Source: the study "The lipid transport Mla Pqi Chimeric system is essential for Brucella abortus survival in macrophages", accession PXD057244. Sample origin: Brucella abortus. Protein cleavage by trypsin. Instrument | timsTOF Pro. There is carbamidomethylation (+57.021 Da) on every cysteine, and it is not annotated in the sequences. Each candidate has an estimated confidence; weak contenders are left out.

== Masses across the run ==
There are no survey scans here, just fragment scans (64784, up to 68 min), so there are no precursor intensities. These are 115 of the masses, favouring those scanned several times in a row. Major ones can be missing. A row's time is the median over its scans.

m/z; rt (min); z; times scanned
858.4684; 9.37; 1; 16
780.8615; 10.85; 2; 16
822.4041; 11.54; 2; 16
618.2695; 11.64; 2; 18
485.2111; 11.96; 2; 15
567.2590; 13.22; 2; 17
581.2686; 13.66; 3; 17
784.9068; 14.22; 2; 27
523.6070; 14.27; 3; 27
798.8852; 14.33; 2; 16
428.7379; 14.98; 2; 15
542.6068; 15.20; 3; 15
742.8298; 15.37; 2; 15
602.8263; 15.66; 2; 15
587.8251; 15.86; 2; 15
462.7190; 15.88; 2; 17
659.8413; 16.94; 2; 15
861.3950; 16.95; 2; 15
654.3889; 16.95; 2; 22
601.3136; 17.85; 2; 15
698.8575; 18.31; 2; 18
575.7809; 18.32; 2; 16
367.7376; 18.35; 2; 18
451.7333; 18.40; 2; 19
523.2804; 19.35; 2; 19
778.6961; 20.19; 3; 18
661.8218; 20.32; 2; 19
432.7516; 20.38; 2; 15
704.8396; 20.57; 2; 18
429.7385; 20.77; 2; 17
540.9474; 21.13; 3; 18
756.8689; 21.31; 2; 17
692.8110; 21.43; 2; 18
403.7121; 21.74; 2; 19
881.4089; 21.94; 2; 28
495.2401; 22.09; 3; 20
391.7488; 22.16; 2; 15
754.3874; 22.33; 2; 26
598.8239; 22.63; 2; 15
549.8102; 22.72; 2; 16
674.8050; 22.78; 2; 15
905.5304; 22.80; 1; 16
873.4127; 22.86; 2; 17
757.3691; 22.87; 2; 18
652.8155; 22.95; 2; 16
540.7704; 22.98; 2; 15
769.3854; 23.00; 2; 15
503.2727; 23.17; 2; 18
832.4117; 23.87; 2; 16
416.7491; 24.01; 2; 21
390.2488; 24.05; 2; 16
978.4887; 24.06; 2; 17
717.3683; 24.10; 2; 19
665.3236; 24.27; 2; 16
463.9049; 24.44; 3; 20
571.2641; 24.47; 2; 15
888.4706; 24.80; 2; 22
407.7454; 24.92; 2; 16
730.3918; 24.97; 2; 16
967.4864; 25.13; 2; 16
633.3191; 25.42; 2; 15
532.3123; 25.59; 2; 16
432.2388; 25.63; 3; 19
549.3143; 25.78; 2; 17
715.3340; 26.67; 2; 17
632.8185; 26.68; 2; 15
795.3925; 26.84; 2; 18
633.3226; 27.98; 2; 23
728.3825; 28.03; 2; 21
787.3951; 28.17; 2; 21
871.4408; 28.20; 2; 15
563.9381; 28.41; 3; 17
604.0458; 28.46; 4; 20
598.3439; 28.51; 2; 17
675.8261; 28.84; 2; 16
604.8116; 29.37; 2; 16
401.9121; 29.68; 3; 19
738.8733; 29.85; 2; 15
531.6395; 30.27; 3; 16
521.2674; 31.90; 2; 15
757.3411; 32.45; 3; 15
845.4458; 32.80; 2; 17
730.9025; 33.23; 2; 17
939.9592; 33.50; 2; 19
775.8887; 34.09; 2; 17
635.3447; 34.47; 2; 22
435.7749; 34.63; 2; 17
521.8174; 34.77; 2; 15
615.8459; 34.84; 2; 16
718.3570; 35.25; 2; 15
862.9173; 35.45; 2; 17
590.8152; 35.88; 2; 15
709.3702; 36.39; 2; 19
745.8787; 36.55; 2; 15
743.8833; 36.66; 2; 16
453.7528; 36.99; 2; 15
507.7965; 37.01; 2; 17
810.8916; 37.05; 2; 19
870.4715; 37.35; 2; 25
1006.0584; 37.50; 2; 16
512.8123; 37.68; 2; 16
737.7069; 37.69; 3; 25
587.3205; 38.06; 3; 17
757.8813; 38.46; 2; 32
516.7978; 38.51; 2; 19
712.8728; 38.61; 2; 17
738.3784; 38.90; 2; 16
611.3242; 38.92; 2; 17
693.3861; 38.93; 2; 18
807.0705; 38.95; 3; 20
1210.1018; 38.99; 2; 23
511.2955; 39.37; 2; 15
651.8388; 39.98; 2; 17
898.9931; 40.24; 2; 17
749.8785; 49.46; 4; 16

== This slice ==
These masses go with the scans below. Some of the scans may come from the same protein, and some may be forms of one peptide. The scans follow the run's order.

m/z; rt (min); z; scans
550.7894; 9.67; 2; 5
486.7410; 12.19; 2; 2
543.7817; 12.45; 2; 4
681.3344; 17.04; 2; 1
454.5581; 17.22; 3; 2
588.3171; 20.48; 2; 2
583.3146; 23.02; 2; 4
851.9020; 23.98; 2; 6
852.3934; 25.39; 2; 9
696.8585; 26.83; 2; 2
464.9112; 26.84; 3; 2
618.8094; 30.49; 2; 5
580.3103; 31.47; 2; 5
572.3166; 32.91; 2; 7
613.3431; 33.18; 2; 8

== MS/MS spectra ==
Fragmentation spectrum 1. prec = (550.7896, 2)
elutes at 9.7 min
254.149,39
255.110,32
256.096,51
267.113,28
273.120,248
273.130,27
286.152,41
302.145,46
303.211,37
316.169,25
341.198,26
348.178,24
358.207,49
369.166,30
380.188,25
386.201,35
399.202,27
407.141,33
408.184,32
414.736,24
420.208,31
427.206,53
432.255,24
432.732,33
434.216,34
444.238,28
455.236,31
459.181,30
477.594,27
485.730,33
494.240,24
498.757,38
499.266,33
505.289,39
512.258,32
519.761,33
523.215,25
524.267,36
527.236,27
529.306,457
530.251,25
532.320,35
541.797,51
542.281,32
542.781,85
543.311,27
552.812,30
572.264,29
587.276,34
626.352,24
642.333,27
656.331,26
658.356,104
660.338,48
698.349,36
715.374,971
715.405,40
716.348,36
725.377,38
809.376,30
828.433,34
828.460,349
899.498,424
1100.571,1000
Marked peaks: 255.110: b3-H2O | 256.096: b3-NH3 | 273.120: b3 | 286.152: int ER | 303.211: y2 | 358.207: a4 | 386.201: b4 | 414.736: y7 2+ | 432.255: y3 | 498.757: y9-NH3 2+ | 529.306: y4 | 542.281: precursor-NH3 2+ | 572.264: b6 | 658.356: y5 | 698.349: y6-NH3 | 715.374: y6 | 828.460: y7 | 899.498: y8 | 1100.571: precursor
First choice: SNALGEPERK
Confidence: 0.99
From: Aminotransferase, class III (BruAb1_0186, Q57FI7)

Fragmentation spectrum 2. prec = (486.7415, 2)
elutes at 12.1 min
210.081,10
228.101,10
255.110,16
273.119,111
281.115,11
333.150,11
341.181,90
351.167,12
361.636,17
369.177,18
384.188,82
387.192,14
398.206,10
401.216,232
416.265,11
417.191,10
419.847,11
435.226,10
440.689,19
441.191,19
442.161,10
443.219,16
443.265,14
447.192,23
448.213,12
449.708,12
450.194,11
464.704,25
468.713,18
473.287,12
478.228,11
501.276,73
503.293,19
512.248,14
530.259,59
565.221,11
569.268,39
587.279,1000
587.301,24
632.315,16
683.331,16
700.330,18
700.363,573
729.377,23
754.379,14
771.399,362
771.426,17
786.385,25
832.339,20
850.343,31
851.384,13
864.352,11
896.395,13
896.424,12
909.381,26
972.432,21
Compared with scan 1, the neutral mass is about 128.10 Da lighter. Shared peaks include that scan's b3. Shifted by that mass: scan 1's y4 to 401.216 (y3 here), y5 to 530.259 (y4 here), y6 to 587.279 (y5 here), y7 to 700.363 (y6 here), y8 to 771.399 (y7 here).
Marked peaks: 255.110: b3-H2O | 273.119: b3 | 369.177: b4-NH3 | 384.188: y3-NH3 | 401.216: y3 | 443.219: b5 | 478.228: precursor-NH3 2+ | 512.248: y4-H2O | 530.259: y4 | 569.268: y5-H2O | 587.279: y5 | 683.331: y6-NH3 | 700.363: y6 | 754.379: y7-NH3 | 771.399: y7
First choice: SNALGEPER
Confidence: 0.99
From: Aminotransferase, class III (BruAb1_0186, Q57FI7)

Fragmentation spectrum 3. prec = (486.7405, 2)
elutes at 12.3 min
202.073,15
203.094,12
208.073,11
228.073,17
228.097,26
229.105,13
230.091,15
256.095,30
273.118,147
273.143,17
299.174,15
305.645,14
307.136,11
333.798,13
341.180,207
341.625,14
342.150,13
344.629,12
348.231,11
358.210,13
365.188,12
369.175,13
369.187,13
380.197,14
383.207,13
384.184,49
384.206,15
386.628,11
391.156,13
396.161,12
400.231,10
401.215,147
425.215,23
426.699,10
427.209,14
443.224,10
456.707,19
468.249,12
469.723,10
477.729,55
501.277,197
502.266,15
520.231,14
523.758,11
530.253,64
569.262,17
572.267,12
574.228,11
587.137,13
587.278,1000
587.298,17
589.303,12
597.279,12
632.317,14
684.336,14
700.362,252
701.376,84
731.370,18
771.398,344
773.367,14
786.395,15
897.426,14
The same precursor as scan 2 and at about the same time. Recurring here: that scan's b3, b5, y3, y4, y5, y6 and y7.
Marked peaks: 256.095: b3-NH3 | 273.118: b3 | 369.175: b4-NH3 | 383.207: y3-H2O | 384.184: y3-NH3 | 401.215: y3 | 425.215: b5-H2O | 443.224: b5 | 530.253: y4 | 569.262: y5-H2O | 572.267: b6 | 587.278: y5 | 700.362: y6 | 771.398: y7
First choice: SNALGEPER
Confidence: 0.99
From: Aminotransferase, class III (BruAb1_0186, Q57FI7)

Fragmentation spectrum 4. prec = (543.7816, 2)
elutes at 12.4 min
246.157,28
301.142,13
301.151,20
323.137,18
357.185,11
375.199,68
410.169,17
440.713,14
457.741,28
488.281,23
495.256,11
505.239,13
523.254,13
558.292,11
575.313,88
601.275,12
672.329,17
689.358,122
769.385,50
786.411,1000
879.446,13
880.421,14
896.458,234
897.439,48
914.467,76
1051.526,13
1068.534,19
Marked peaks: 246.157: y2 | 301.151: b3 | 357.185: y3-H2O | 375.199: y3 | 457.741: y8 2+ | 488.281: y4 | 558.292: y5-NH3 | 575.313: y5 | 672.329: y6-NH3 | 689.358: y6 | 769.385: y7-NH3 | 786.411: y7 | 896.458: y8-H2O | 897.439: y8-NH3 | 914.467: y8
First choice: TAQPNSLEAR
Confidence: 0.99
From: Aminotransferase, class III (BruAb1_0186, Q57FI7)

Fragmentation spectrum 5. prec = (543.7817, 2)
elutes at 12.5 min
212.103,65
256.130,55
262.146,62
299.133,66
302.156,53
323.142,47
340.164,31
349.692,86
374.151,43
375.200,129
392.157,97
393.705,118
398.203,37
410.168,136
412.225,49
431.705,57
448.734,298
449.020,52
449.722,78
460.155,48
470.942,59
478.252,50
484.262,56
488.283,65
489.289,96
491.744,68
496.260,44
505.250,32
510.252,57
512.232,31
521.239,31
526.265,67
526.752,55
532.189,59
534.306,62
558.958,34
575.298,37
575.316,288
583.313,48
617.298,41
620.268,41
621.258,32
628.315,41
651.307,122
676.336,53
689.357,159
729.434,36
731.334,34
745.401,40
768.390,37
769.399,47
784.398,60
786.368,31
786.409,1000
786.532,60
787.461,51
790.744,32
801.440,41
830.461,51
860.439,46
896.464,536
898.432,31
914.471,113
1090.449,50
Same precursor as scan 4 and at about the same time. Shared peaks include that scan's y3, y4, y5, y6, y7 and y8.
Marked peaks: 212.103: int PN | 299.133: int PNS | 340.164: int QPN | 375.200: y3 | 393.705: y7 2+ | 398.203: b4 | 448.734: y8-H2O 2+ | 488.283: y4 | 575.316: y5 | 689.357: y6 | 768.390: y7-H2O | 786.409: y7 | 896.464: y8-H2O | 914.471: y8
First choice: TAQPNSLEAR
Confidence: 0.99
From: Aminotransferase, class III (BruAb1_0186, Q57FI7)

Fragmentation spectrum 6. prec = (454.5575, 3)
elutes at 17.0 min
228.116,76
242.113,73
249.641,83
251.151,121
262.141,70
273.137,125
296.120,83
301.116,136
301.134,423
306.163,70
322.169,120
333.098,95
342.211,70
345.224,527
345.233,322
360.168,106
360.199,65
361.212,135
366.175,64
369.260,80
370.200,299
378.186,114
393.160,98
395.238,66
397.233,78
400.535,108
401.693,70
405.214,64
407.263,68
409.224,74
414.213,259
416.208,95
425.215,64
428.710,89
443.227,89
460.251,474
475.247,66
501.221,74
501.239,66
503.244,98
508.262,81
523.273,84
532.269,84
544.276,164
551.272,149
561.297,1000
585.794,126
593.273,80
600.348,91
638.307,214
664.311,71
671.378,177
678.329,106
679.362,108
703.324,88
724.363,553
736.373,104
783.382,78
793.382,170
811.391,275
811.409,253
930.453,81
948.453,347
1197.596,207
Marked peaks: 251.151: int HL | 273.137: a2 | 345.224: y3 | 414.213: b3 | 443.227: y4-NH3 | 460.251: y4 | 544.276: y5-NH3 | 551.272: b4 | 561.297: y5 | 638.307: b5 | 724.363: y6 | 793.382: y7-H2O | 811.391: y7 | 948.453: y8
First choice: YHLHSYTDAVR
Confidence: 0.99
From: Aminotransferase, class III (BruAb1_0186, Q57FI7)

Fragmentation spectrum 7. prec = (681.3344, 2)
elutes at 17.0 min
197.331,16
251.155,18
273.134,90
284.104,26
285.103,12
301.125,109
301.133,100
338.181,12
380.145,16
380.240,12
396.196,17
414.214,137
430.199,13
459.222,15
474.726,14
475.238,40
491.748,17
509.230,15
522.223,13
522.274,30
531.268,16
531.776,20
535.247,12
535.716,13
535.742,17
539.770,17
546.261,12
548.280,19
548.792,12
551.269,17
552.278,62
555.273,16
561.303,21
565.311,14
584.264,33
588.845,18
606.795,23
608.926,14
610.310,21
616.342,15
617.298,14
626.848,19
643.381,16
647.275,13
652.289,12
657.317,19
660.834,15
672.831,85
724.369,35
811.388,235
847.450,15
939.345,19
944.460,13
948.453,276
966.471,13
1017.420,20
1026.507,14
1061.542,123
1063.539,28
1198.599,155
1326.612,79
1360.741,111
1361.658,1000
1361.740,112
Same neutral mass as scan 6, in a different charge state and at about the same time. Recurring here: scan 6's b3, b4, y5, y6, y7 and y8.
Marked peaks: 273.134: a2 | 301.133: b2 | 338.181: int LHS | 380.145: int YTD | 396.196: b3-H2O | 414.214: b3 | 474.726: y8 2+ | 475.238: int HLHS | 509.230: b8 2+ | 522.274: y9-H2O 2+ | 531.268: y9 2+ | 535.742: b9-H2O 2+ | 551.269: b4 | 561.303: y5 | 672.831: precursor-NH3 2+ | 724.369: y6 | 811.388: y7 | 948.453: y8 | 1061.542: y9 | 1198.599: y10 | 1361.658: precursor
First choice: YHLHSYTDAVR
Confidence: 0.99
From: Aminotransferase, class III (BruAb1_0186, Q57FI7)

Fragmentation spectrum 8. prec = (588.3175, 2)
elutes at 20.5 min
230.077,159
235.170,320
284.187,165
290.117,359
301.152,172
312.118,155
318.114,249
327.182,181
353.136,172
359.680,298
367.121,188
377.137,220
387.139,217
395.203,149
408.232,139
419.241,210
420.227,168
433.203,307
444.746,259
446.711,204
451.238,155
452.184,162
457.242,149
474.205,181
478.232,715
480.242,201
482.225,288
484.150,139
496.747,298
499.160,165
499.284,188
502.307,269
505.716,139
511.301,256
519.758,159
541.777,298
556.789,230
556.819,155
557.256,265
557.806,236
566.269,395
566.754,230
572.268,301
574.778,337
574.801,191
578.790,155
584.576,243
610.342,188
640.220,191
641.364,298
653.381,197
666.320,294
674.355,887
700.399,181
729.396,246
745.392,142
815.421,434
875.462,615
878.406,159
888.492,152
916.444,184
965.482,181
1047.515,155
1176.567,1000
Marked peaks: 446.711: y8 2+ | 478.232: y4 | 674.355: y6 | 745.392: y7
First choice: LVAM[Oxidation]APVPM[Oxidation]SK
Confidence: 0.90
From: Aminotransferase, class III (BruAb1_0186, Q57FI7)

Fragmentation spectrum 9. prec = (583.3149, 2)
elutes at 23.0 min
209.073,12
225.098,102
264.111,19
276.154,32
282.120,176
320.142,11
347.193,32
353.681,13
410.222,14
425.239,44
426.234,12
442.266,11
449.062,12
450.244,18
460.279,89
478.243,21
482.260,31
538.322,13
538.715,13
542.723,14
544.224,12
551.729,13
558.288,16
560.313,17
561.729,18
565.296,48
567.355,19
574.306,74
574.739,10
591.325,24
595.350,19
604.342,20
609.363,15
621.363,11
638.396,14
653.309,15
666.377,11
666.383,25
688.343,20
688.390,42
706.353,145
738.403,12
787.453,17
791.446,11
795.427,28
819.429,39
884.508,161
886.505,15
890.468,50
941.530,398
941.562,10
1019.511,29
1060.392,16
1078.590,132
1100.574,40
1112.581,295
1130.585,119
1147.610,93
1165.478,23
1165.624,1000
Marked peaks: 225.098: b2 | 264.111: b3-H2O | 276.154: y2 | 282.120: b3 | 347.193: y3 | 353.681: b7 2+ | 410.222: b8 2+ | 425.239: int PVID | 442.266: y4-H2O | 450.244: a5 | 460.279: y4 | 478.243: b5 | 538.322: int PVIDL | 574.306: precursor-H2O 2+ | 591.325: b6 | 609.363: int PVIDLA | 688.343: b7-H2O | 688.390: y6 | 706.353: b7 | 787.453: y7 | 791.446: a8 | 819.429: b8 | 884.508: y8 | 890.468: b9 | 941.530: y9 | 1019.511: b10 | 1078.590: y10 | 1165.624: precursor
First choice: SHGPVIDLAEK
Confidence: 0.99
From: Aminotransferase, class III (BruAb1_0186, Q57FI7)

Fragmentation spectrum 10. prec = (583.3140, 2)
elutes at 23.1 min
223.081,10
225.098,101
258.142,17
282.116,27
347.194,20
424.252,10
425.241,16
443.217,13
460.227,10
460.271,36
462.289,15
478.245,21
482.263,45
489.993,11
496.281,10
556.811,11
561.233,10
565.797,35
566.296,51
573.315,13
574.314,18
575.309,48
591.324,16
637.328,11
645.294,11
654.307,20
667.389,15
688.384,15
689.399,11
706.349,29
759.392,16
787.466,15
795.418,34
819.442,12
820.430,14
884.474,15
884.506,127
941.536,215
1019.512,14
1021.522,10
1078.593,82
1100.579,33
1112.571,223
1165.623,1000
The same precursor as scan 9 and at about the same time. The peaks in common include scan 9's b10, y3, y4, y6, y7, y8, y9 and y10.
Marked peaks: 225.098: b2 | 258.142: y2-H2O | 282.116: b3 | 347.194: y3 | 425.241: int PVID | 460.227: b5-H2O | 460.271: y4 | 478.245: b5 | 573.315: b6-H2O | 574.314: precursor-H2O 2+ | 575.309: y5 | 591.324: b6 | 688.384: y6 | 706.349: b7 | 787.466: y7 | 819.442: b8 | 884.506: y8 | 941.536: y9 | 1019.512: b10 | 1078.593: y10 | 1165.623: precursor
First choice: SHGPVIDLAEK
Confidence: 0.99
From: Aminotransferase, class III (BruAb1_0186, Q57FI7)

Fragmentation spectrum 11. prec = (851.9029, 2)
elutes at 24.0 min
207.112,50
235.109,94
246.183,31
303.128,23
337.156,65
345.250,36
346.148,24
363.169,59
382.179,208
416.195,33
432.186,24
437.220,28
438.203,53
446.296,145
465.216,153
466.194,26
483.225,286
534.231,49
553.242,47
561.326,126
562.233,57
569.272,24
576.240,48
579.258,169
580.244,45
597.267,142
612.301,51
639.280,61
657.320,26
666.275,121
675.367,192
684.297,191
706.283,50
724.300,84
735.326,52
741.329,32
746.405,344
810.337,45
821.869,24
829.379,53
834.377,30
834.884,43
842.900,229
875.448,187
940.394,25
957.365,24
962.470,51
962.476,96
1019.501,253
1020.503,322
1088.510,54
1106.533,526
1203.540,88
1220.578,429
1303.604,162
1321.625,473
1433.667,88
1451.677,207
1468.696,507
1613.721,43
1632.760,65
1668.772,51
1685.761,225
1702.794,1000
Marked peaks: 207.112: a2 | 235.109: b2 | 246.183: y2 | 303.128: int TNS | 345.250: y3 | 363.169: int FTN | 382.179: b3 | 446.296: y4 | 465.216: b4-H2O | 483.225: b4 | 561.326: y5 | 569.272: a5 | 579.258: b5-H2O | 580.244: b5-NH3 | 597.267: b5 | 675.367: y6 | 684.297: b6 | 724.300: b7-NH3 | 746.405: y7 | 810.337: b8-H2O | 842.900: precursor-H2O 2+ | 875.448: y8 | 962.476: y9 | 1019.501: y10 | 1020.503: y10 isotope | 1106.533: y11 | 1203.540: y12-NH3 | 1220.578: y12 | 1303.604: y13-H2O | 1321.625: y13 | 1451.677: y14-NH3 | 1468.696: y14 | 1702.794: precursor
First choice: AYFTNSGSEANDTVVK
Confidence: 0.99
From: Aminotransferase, class III (BruAb1_0186, Q57FI7)

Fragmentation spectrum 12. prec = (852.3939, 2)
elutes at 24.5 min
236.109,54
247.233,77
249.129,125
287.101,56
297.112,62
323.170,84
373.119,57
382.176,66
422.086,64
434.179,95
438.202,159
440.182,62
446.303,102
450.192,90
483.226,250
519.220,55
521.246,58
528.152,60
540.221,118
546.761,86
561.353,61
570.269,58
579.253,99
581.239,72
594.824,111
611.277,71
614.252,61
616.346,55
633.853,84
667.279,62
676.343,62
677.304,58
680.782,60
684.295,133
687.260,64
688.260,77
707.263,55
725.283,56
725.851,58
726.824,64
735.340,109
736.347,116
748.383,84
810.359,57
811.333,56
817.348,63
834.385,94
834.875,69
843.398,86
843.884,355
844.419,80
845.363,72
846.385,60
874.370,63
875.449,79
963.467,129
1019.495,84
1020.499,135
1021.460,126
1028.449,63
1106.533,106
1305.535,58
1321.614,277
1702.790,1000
Against scan 11, the neutral mass is about 0.98 Da heavier. Recurring here: that scan's b3, b4, b6 and y4. Moved by the same mass: scan 11's y6 to 676.343, y9 to 963.467, y10 to 1020.499.
Marked peaks: 382.176: b3 | 446.303: y4 | 483.226: b4 | 579.253: b5-H2O | 611.277: y12 2+ | 667.279: b6-NH3 | 676.343: y6 | 684.295: b6 | 726.824: y14-NH3 2+ | 735.340: y14 2+ | 811.333: b8-NH3 | 843.398: precursor-H2O 2+ | 843.884: precursor-NH3 2+ | 963.467: y9 | 1020.499: y10 | 1028.449: b10
First choice: AYFTNSGSEAN[Deamidated]DTVVK
Confidence: 0.50
Other candidates: AYFTNSGSEANDTVVK as its M+1 isotope 0.15; other 0.35
Deamidation and a 13C precursor both add about 1 Da.
From: Aminotransferase, class III (BruAb1_0186, Q57FI7), if the peptide is right

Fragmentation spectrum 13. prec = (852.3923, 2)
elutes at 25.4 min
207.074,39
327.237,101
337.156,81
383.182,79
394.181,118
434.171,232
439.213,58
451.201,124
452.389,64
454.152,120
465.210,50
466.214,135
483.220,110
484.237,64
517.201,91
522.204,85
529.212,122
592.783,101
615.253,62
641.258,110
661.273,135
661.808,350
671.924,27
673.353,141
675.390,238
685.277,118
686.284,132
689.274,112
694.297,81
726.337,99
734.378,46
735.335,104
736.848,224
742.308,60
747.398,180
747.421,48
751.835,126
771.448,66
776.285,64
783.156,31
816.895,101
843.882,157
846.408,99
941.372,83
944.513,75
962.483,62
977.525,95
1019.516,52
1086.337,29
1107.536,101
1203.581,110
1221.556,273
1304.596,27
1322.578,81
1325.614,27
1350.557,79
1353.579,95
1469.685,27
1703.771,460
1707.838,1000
Marked peaks: 327.237: y3-H2O | 465.210: b4-H2O | 483.220: b4 | 661.808: y13 2+ | 685.277: b6 | 726.337: y14-H2O 2+ | 735.335: y14 2+ | 742.308: b7 | 843.882: precursor-NH3 2+ | 962.483: y9 | 1019.516: y10 | 1221.556: y12 | 1304.596: y13-H2O | 1469.685: y14 | 1703.771: precursor
First choice: AYFTN[Deamidated]SGSEANDTVVK
Confidence: 0.45
Other candidates: other 0.55
From: Aminotransferase, class III (BruAb1_0186, Q57FI7), if the peptide is right

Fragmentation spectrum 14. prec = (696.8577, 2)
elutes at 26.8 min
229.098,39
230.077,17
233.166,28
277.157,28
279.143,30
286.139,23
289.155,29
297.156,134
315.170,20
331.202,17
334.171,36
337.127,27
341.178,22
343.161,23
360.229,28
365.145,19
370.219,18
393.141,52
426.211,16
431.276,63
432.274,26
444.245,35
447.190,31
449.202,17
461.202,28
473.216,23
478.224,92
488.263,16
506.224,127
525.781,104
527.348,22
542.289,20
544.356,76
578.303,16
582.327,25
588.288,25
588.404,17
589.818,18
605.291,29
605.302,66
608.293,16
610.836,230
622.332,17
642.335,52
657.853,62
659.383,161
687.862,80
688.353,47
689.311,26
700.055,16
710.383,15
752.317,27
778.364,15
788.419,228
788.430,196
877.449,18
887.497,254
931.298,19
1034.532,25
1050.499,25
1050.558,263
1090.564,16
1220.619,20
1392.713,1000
Marked peaks: 230.077: b3 | 277.157: int IY | 286.139: int DGI | 343.161: b4 | 360.229: y3 | 431.276: y4 | 444.245: y8 2+ | 449.202: int DGIY | 506.224: b5 | 525.781: y9 2+ | 544.356: y5 | 582.327: y10 2+ | 605.291: b6 | 610.836: y11 2+ | 659.383: y6 | 687.862: precursor-H2O 2+ | 688.353: precursor-NH3 2+ | 788.430: y7 | 887.497: y8 | 1050.558: y9 | 1392.713: precursor
First choice: GDGIYVEDIAGKR
Confidence: 0.99
From: Aminotransferase, class III (BruAb1_0186, Q57FI7)

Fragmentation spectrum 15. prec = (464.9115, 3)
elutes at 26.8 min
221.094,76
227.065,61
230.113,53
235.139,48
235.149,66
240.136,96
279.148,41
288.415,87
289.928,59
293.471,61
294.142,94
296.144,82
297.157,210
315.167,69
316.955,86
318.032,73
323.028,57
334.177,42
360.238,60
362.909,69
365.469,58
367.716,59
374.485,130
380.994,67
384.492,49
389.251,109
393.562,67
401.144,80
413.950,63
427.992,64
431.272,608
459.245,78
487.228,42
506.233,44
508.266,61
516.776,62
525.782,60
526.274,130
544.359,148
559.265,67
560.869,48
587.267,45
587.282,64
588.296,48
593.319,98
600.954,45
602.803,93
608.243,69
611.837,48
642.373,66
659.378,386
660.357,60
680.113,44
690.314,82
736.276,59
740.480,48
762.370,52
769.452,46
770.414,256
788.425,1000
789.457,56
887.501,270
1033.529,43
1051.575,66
Same neutral mass as scan 14, at another charge and at about the same time. The peaks in common include that scan's b5, y3, y4, y5, y6, y7, y8 and y9 2+.
Marked peaks: 334.177: int GIY | 360.238: y3 | 431.272: y4 | 506.233: b5 | 516.776: y9-H2O 2+ | 525.782: y9 2+ | 544.359: y5 | 587.282: b6-H2O | 659.378: y6 | 770.414: y7-H2O | 788.425: y7 | 887.501: y8 | 1033.529: y9-NH3
First choice: GDGIYVEDIAGKR
Confidence: 0.99
From: Aminotransferase, class III (BruAb1_0186, Q57FI7)

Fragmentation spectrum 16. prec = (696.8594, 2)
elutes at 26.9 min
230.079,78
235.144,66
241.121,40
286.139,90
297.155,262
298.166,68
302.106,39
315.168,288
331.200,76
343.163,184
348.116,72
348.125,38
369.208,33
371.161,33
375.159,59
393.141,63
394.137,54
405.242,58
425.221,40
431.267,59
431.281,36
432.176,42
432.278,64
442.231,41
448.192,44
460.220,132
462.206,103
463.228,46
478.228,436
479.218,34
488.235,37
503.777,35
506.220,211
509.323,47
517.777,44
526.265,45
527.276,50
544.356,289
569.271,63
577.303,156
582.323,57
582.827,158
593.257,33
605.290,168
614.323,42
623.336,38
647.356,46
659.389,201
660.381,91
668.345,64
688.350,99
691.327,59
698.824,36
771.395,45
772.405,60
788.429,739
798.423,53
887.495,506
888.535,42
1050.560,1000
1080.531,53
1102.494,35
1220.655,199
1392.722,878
Same precursor as scan 14 and at about the same time. Shared peaks include scan 14's b6, y4, y5, y6, y7, y8, y9 and y10 2+.
Marked peaks: 230.079: b3 | 286.139: int DGI | 315.168: a4 | 343.163: b4 | 431.267: y4 | 478.228: a5 | 506.220: b5 | 544.356: y5 | 582.323: y10 2+ | 605.290: b6 | 659.389: y6 | 668.345: y12 2+ | 688.350: precursor-NH3 2+ | 771.395: y7-NH3 | 788.429: y7 | 887.495: y8 | 1050.560: y9 | 1220.655: y11
First choice: GDGIYVEDIAGKR
Confidence: 0.99
From: Aminotransferase, class III (BruAb1_0186, Q57FI7)

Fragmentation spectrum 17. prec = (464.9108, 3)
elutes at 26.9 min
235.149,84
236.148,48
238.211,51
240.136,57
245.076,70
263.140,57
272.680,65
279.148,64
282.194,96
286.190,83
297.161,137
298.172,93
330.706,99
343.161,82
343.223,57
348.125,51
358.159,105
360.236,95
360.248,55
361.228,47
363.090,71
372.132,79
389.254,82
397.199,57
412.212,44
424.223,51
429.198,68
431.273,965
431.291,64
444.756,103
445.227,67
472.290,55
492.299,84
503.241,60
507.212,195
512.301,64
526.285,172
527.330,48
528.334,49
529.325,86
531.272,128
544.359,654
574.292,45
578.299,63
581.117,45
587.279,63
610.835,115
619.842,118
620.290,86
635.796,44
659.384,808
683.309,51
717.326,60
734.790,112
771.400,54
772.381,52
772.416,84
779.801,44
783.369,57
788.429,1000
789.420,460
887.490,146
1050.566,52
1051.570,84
Same precursor as scan 15 and at about the same time. Shared peaks include that scan's y3, y4, y5, y6, y7 and y8.
Marked peaks: 245.076: int ED | 263.140: int YV | 272.680: y5 2+ | 286.190: y2-NH3 | 343.161: b4 | 358.159: int EDI | 360.236: y3 | 429.198: int EDIA | 431.273: y4 | 507.212: int YVED | 527.330: y5-NH3 | 544.359: y5 | 587.279: b6-H2O | 610.835: y11 2+ | 659.384: y6 | 771.400: y7-NH3 | 788.429: y7 | 887.490: y8 | 1050.566: y9
First choice: GDGIYVEDIAGKR
Confidence: 0.99
From: Aminotransferase, class III (BruAb1_0186, Q57FI7)

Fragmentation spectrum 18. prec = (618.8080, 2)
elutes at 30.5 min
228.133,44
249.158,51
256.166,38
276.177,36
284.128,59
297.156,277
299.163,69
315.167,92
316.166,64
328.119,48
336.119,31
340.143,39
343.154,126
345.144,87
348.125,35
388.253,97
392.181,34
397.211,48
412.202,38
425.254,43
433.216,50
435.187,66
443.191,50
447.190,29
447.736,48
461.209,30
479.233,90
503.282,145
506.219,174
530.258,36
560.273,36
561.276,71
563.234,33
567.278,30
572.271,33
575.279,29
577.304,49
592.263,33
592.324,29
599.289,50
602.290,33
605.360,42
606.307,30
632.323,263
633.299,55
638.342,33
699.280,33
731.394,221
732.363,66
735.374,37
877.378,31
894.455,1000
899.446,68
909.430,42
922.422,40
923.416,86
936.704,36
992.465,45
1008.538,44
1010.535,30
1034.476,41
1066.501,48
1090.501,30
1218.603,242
Against scan 14, this peptide measures about 156.10 Da lighter. Shared peaks include scan 14's b5. Shifted by that mass: that scan's y5 to 388.253 (y4 here), y6 to 503.282 (y5 here), y7 to 632.323 (y6 here), y8 to 731.394 (y7 here), y9 to 894.455 (y8 here).
Marked peaks: 388.253: y4 | 392.181: int YVE | 447.736: y8 2+ | 503.282: y5 | 506.219: b5 | 632.323: y6 | 731.394: y7 | 894.455: y8 | 1090.501: b11
First choice: GDGIYVEDIAGK
Confidence: 0.99
From: Aminotransferase, class III (BruAb1_0186, Q57FI7)

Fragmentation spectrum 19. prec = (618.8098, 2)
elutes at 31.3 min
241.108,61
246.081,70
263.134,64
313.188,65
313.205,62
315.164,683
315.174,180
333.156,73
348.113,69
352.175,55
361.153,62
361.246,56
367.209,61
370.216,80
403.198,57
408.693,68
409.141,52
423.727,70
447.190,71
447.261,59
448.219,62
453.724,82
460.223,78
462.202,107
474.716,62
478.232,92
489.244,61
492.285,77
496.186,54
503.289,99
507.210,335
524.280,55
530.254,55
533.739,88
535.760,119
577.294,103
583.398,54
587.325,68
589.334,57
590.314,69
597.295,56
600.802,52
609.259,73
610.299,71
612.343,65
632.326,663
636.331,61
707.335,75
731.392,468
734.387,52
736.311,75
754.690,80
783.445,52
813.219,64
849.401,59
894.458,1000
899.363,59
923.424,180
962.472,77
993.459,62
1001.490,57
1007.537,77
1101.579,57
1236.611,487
The same precursor as scan 18. The peaks in common include scan 18's y5, y6, y7 and y8.
Marked peaks: 503.289: y5 | 507.210: int YVED | 524.280: y10-NH3 2+ | 610.299: precursor-NH3 2+ | 632.326: y6 | 731.392: y7 | 894.458: y8 | 1007.537: y9 | 1236.611: precursor
First choice: GDGIYVEDIAGK
Confidence: 0.90
From: Aminotransferase, class III (BruAb1_0186, Q57FI7)

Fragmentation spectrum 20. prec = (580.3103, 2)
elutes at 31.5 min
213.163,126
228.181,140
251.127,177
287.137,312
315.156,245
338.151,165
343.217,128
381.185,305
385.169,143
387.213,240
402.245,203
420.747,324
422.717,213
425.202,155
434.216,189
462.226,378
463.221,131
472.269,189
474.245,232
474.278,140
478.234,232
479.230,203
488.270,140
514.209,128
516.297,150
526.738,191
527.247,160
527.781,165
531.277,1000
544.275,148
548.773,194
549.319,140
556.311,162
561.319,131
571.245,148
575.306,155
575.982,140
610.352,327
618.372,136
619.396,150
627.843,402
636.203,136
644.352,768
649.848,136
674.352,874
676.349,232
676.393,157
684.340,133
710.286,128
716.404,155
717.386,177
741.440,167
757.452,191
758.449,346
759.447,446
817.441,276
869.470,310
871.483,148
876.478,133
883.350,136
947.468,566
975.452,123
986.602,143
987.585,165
Marked peaks: 213.163: b2 | 381.185: y3 | 474.245: y9 2+ | 478.234: y4 | 674.352: y6 | 947.468: y9
First choice: LVAMAPVPM[Oxidation]SK
Confidence: 0.90
From: Aminotransferase, class III (BruAb1_0186, Q57FI7)

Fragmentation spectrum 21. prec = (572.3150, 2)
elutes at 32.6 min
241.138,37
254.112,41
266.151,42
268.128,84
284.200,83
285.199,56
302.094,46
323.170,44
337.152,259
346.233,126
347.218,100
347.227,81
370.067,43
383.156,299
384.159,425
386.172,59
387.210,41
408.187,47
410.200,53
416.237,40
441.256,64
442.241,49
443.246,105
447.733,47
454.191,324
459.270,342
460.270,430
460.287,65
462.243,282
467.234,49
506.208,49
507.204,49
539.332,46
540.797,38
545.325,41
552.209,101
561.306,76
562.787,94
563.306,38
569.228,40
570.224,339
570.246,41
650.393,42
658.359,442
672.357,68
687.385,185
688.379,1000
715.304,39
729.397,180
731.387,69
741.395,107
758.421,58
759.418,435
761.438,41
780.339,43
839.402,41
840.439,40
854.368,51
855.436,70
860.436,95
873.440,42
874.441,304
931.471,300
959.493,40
Compared with scan 20, this peptide measures about 15.99 Da lighter. Shifted by that mass: scan 20's y4 to 462.243, y6 to 658.359, y9 to 931.471.
Marked peaks: 284.200: b3 | 462.243: y4 | 561.306: y5 | 563.306: precursor-H2O 2+ | 658.359: y6 | 729.397: y7 | 761.438: b8-H2O | 860.436: y8 | 931.471: y9
First choice: LVAMAPVPMSK
Confidence: 0.99
From: Aminotransferase, class III (BruAb1_0186, Q57FI7)

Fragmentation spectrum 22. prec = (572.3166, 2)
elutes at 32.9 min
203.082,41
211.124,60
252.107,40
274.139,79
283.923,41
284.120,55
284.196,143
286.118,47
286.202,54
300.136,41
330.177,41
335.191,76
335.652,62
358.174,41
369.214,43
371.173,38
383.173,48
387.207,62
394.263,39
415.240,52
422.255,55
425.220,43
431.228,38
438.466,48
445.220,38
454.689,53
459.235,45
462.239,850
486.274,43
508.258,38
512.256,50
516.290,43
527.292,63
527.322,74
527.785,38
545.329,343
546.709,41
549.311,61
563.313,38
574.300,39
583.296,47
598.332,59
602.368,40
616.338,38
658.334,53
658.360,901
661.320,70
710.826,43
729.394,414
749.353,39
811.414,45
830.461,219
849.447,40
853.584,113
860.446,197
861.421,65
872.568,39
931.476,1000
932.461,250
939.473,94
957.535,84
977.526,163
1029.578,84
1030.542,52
Same precursor as scan 21 and at about the same time. Recurring here: scan 21's b3, y4, y6, y7, y8 and y9.
Marked peaks: 284.196: b3 | 300.136: int MAP | 371.173: int AMAP | 415.240: b4 | 425.220: int PVPM | 462.239: y4 | 486.274: b5 | 512.256: int PVPMS | 563.313: precursor-H2O 2+ | 658.360: y6 | 729.394: y7 | 860.446: y8 | 931.476: y9 | 1030.542: y10
First choice: LVAMAPVPMSK
Confidence: 0.99
From: Aminotransferase, class III (BruAb1_0186, Q57FI7)

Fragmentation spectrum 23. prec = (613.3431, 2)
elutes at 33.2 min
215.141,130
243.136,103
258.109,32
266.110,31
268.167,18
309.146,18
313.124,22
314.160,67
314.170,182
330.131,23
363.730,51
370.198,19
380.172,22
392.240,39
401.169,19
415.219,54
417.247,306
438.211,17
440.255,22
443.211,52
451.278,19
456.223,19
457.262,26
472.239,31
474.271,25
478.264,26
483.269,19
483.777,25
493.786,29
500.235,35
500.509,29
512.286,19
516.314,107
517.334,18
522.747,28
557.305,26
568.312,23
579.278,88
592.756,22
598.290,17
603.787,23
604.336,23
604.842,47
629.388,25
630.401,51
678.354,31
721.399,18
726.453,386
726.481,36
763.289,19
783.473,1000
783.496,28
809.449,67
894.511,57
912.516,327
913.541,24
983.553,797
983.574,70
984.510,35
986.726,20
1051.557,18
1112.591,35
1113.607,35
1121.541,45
Marked peaks: 215.141: a2 | 243.136: b2 | 258.109: int AEG | 268.167: int GPL | 314.170: b3 | 330.131: int EAE | 363.730: y6 2+ | 392.240: y7 2+ | 415.219: a4 | 417.247: y3 | 443.211: b4 | 472.239: a5 | 483.269: y9-H2O 2+ | 500.235: b5 | 516.314: y4 | 579.278: b6-H2O | 604.336: precursor-H2O 2+ | 726.453: y6 | 783.473: y7 | 809.449: b8 | 894.511: y8-H2O | 912.516: y8 | 983.553: y9 | 1051.557: b10 | 1112.591: y10
First choice: LEAEGPLVIER
Confidence: 0.99
From: Aminotransferase, class III (BruAb1_0186, Q57FI7)

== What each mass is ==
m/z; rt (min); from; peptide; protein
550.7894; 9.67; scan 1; SNALGEPERK; Aminotransferase, class III (Q57FI7)
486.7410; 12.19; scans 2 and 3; SNALGEPER; Aminotransferase, class III (Q57FI7)
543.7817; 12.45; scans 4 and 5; TAQPNSLEAR; Aminotransferase, class III (Q57FI7)
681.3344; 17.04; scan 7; YHLHSYTDAVR; Aminotransferase, class III (Q57FI7)
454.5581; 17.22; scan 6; YHLHSYTDAVR; Aminotransferase, class III (Q57FI7)
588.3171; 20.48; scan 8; LVAM[Oxidation]APVPM[Oxidation]SK; Aminotransferase, class III (Q57FI7)
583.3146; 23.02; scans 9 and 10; SHGPVIDLAEK; Aminotransferase, class III (Q57FI7)
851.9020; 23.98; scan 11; AYFTNSGSEANDTVVK; Aminotransferase, class III (Q57FI7)
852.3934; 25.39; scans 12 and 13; AYFTNSGSEAN[Deamidated]DTVVK (uncertain); Aminotransferase, class III (Q57FI7), if the peptide is right
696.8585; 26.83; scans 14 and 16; GDGIYVEDIAGKR; Aminotransferase, class III (Q57FI7)
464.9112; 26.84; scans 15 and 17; GDGIYVEDIAGKR; Aminotransferase, class III (Q57FI7)
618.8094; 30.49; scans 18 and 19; GDGIYVEDIAGK; Aminotransferase, class III (Q57FI7)
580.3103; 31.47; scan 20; LVAMAPVPM[Oxidation]SK; Aminotransferase, class III (Q57FI7)
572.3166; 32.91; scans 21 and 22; LVAMAPVPMSK; Aminotransferase, class III (Q57FI7)
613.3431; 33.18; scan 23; LEAEGPLVIER; Aminotransferase, class III (Q57FI7)

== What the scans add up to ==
- Scans 1, 2, 3, 4, 5, 6, 7, 8, 9, 10, 11, 14, 15, 16, 17, 18, 19, 20, 21, 22 and 23: 10 peptides of Aminotransferase, class III (BruAb1_0186, Q57FI7). These scans cover residues 2-11, 15-49, 90-127 and 133-142 of its 456 residues. Scans 12 and 13 may belong here too.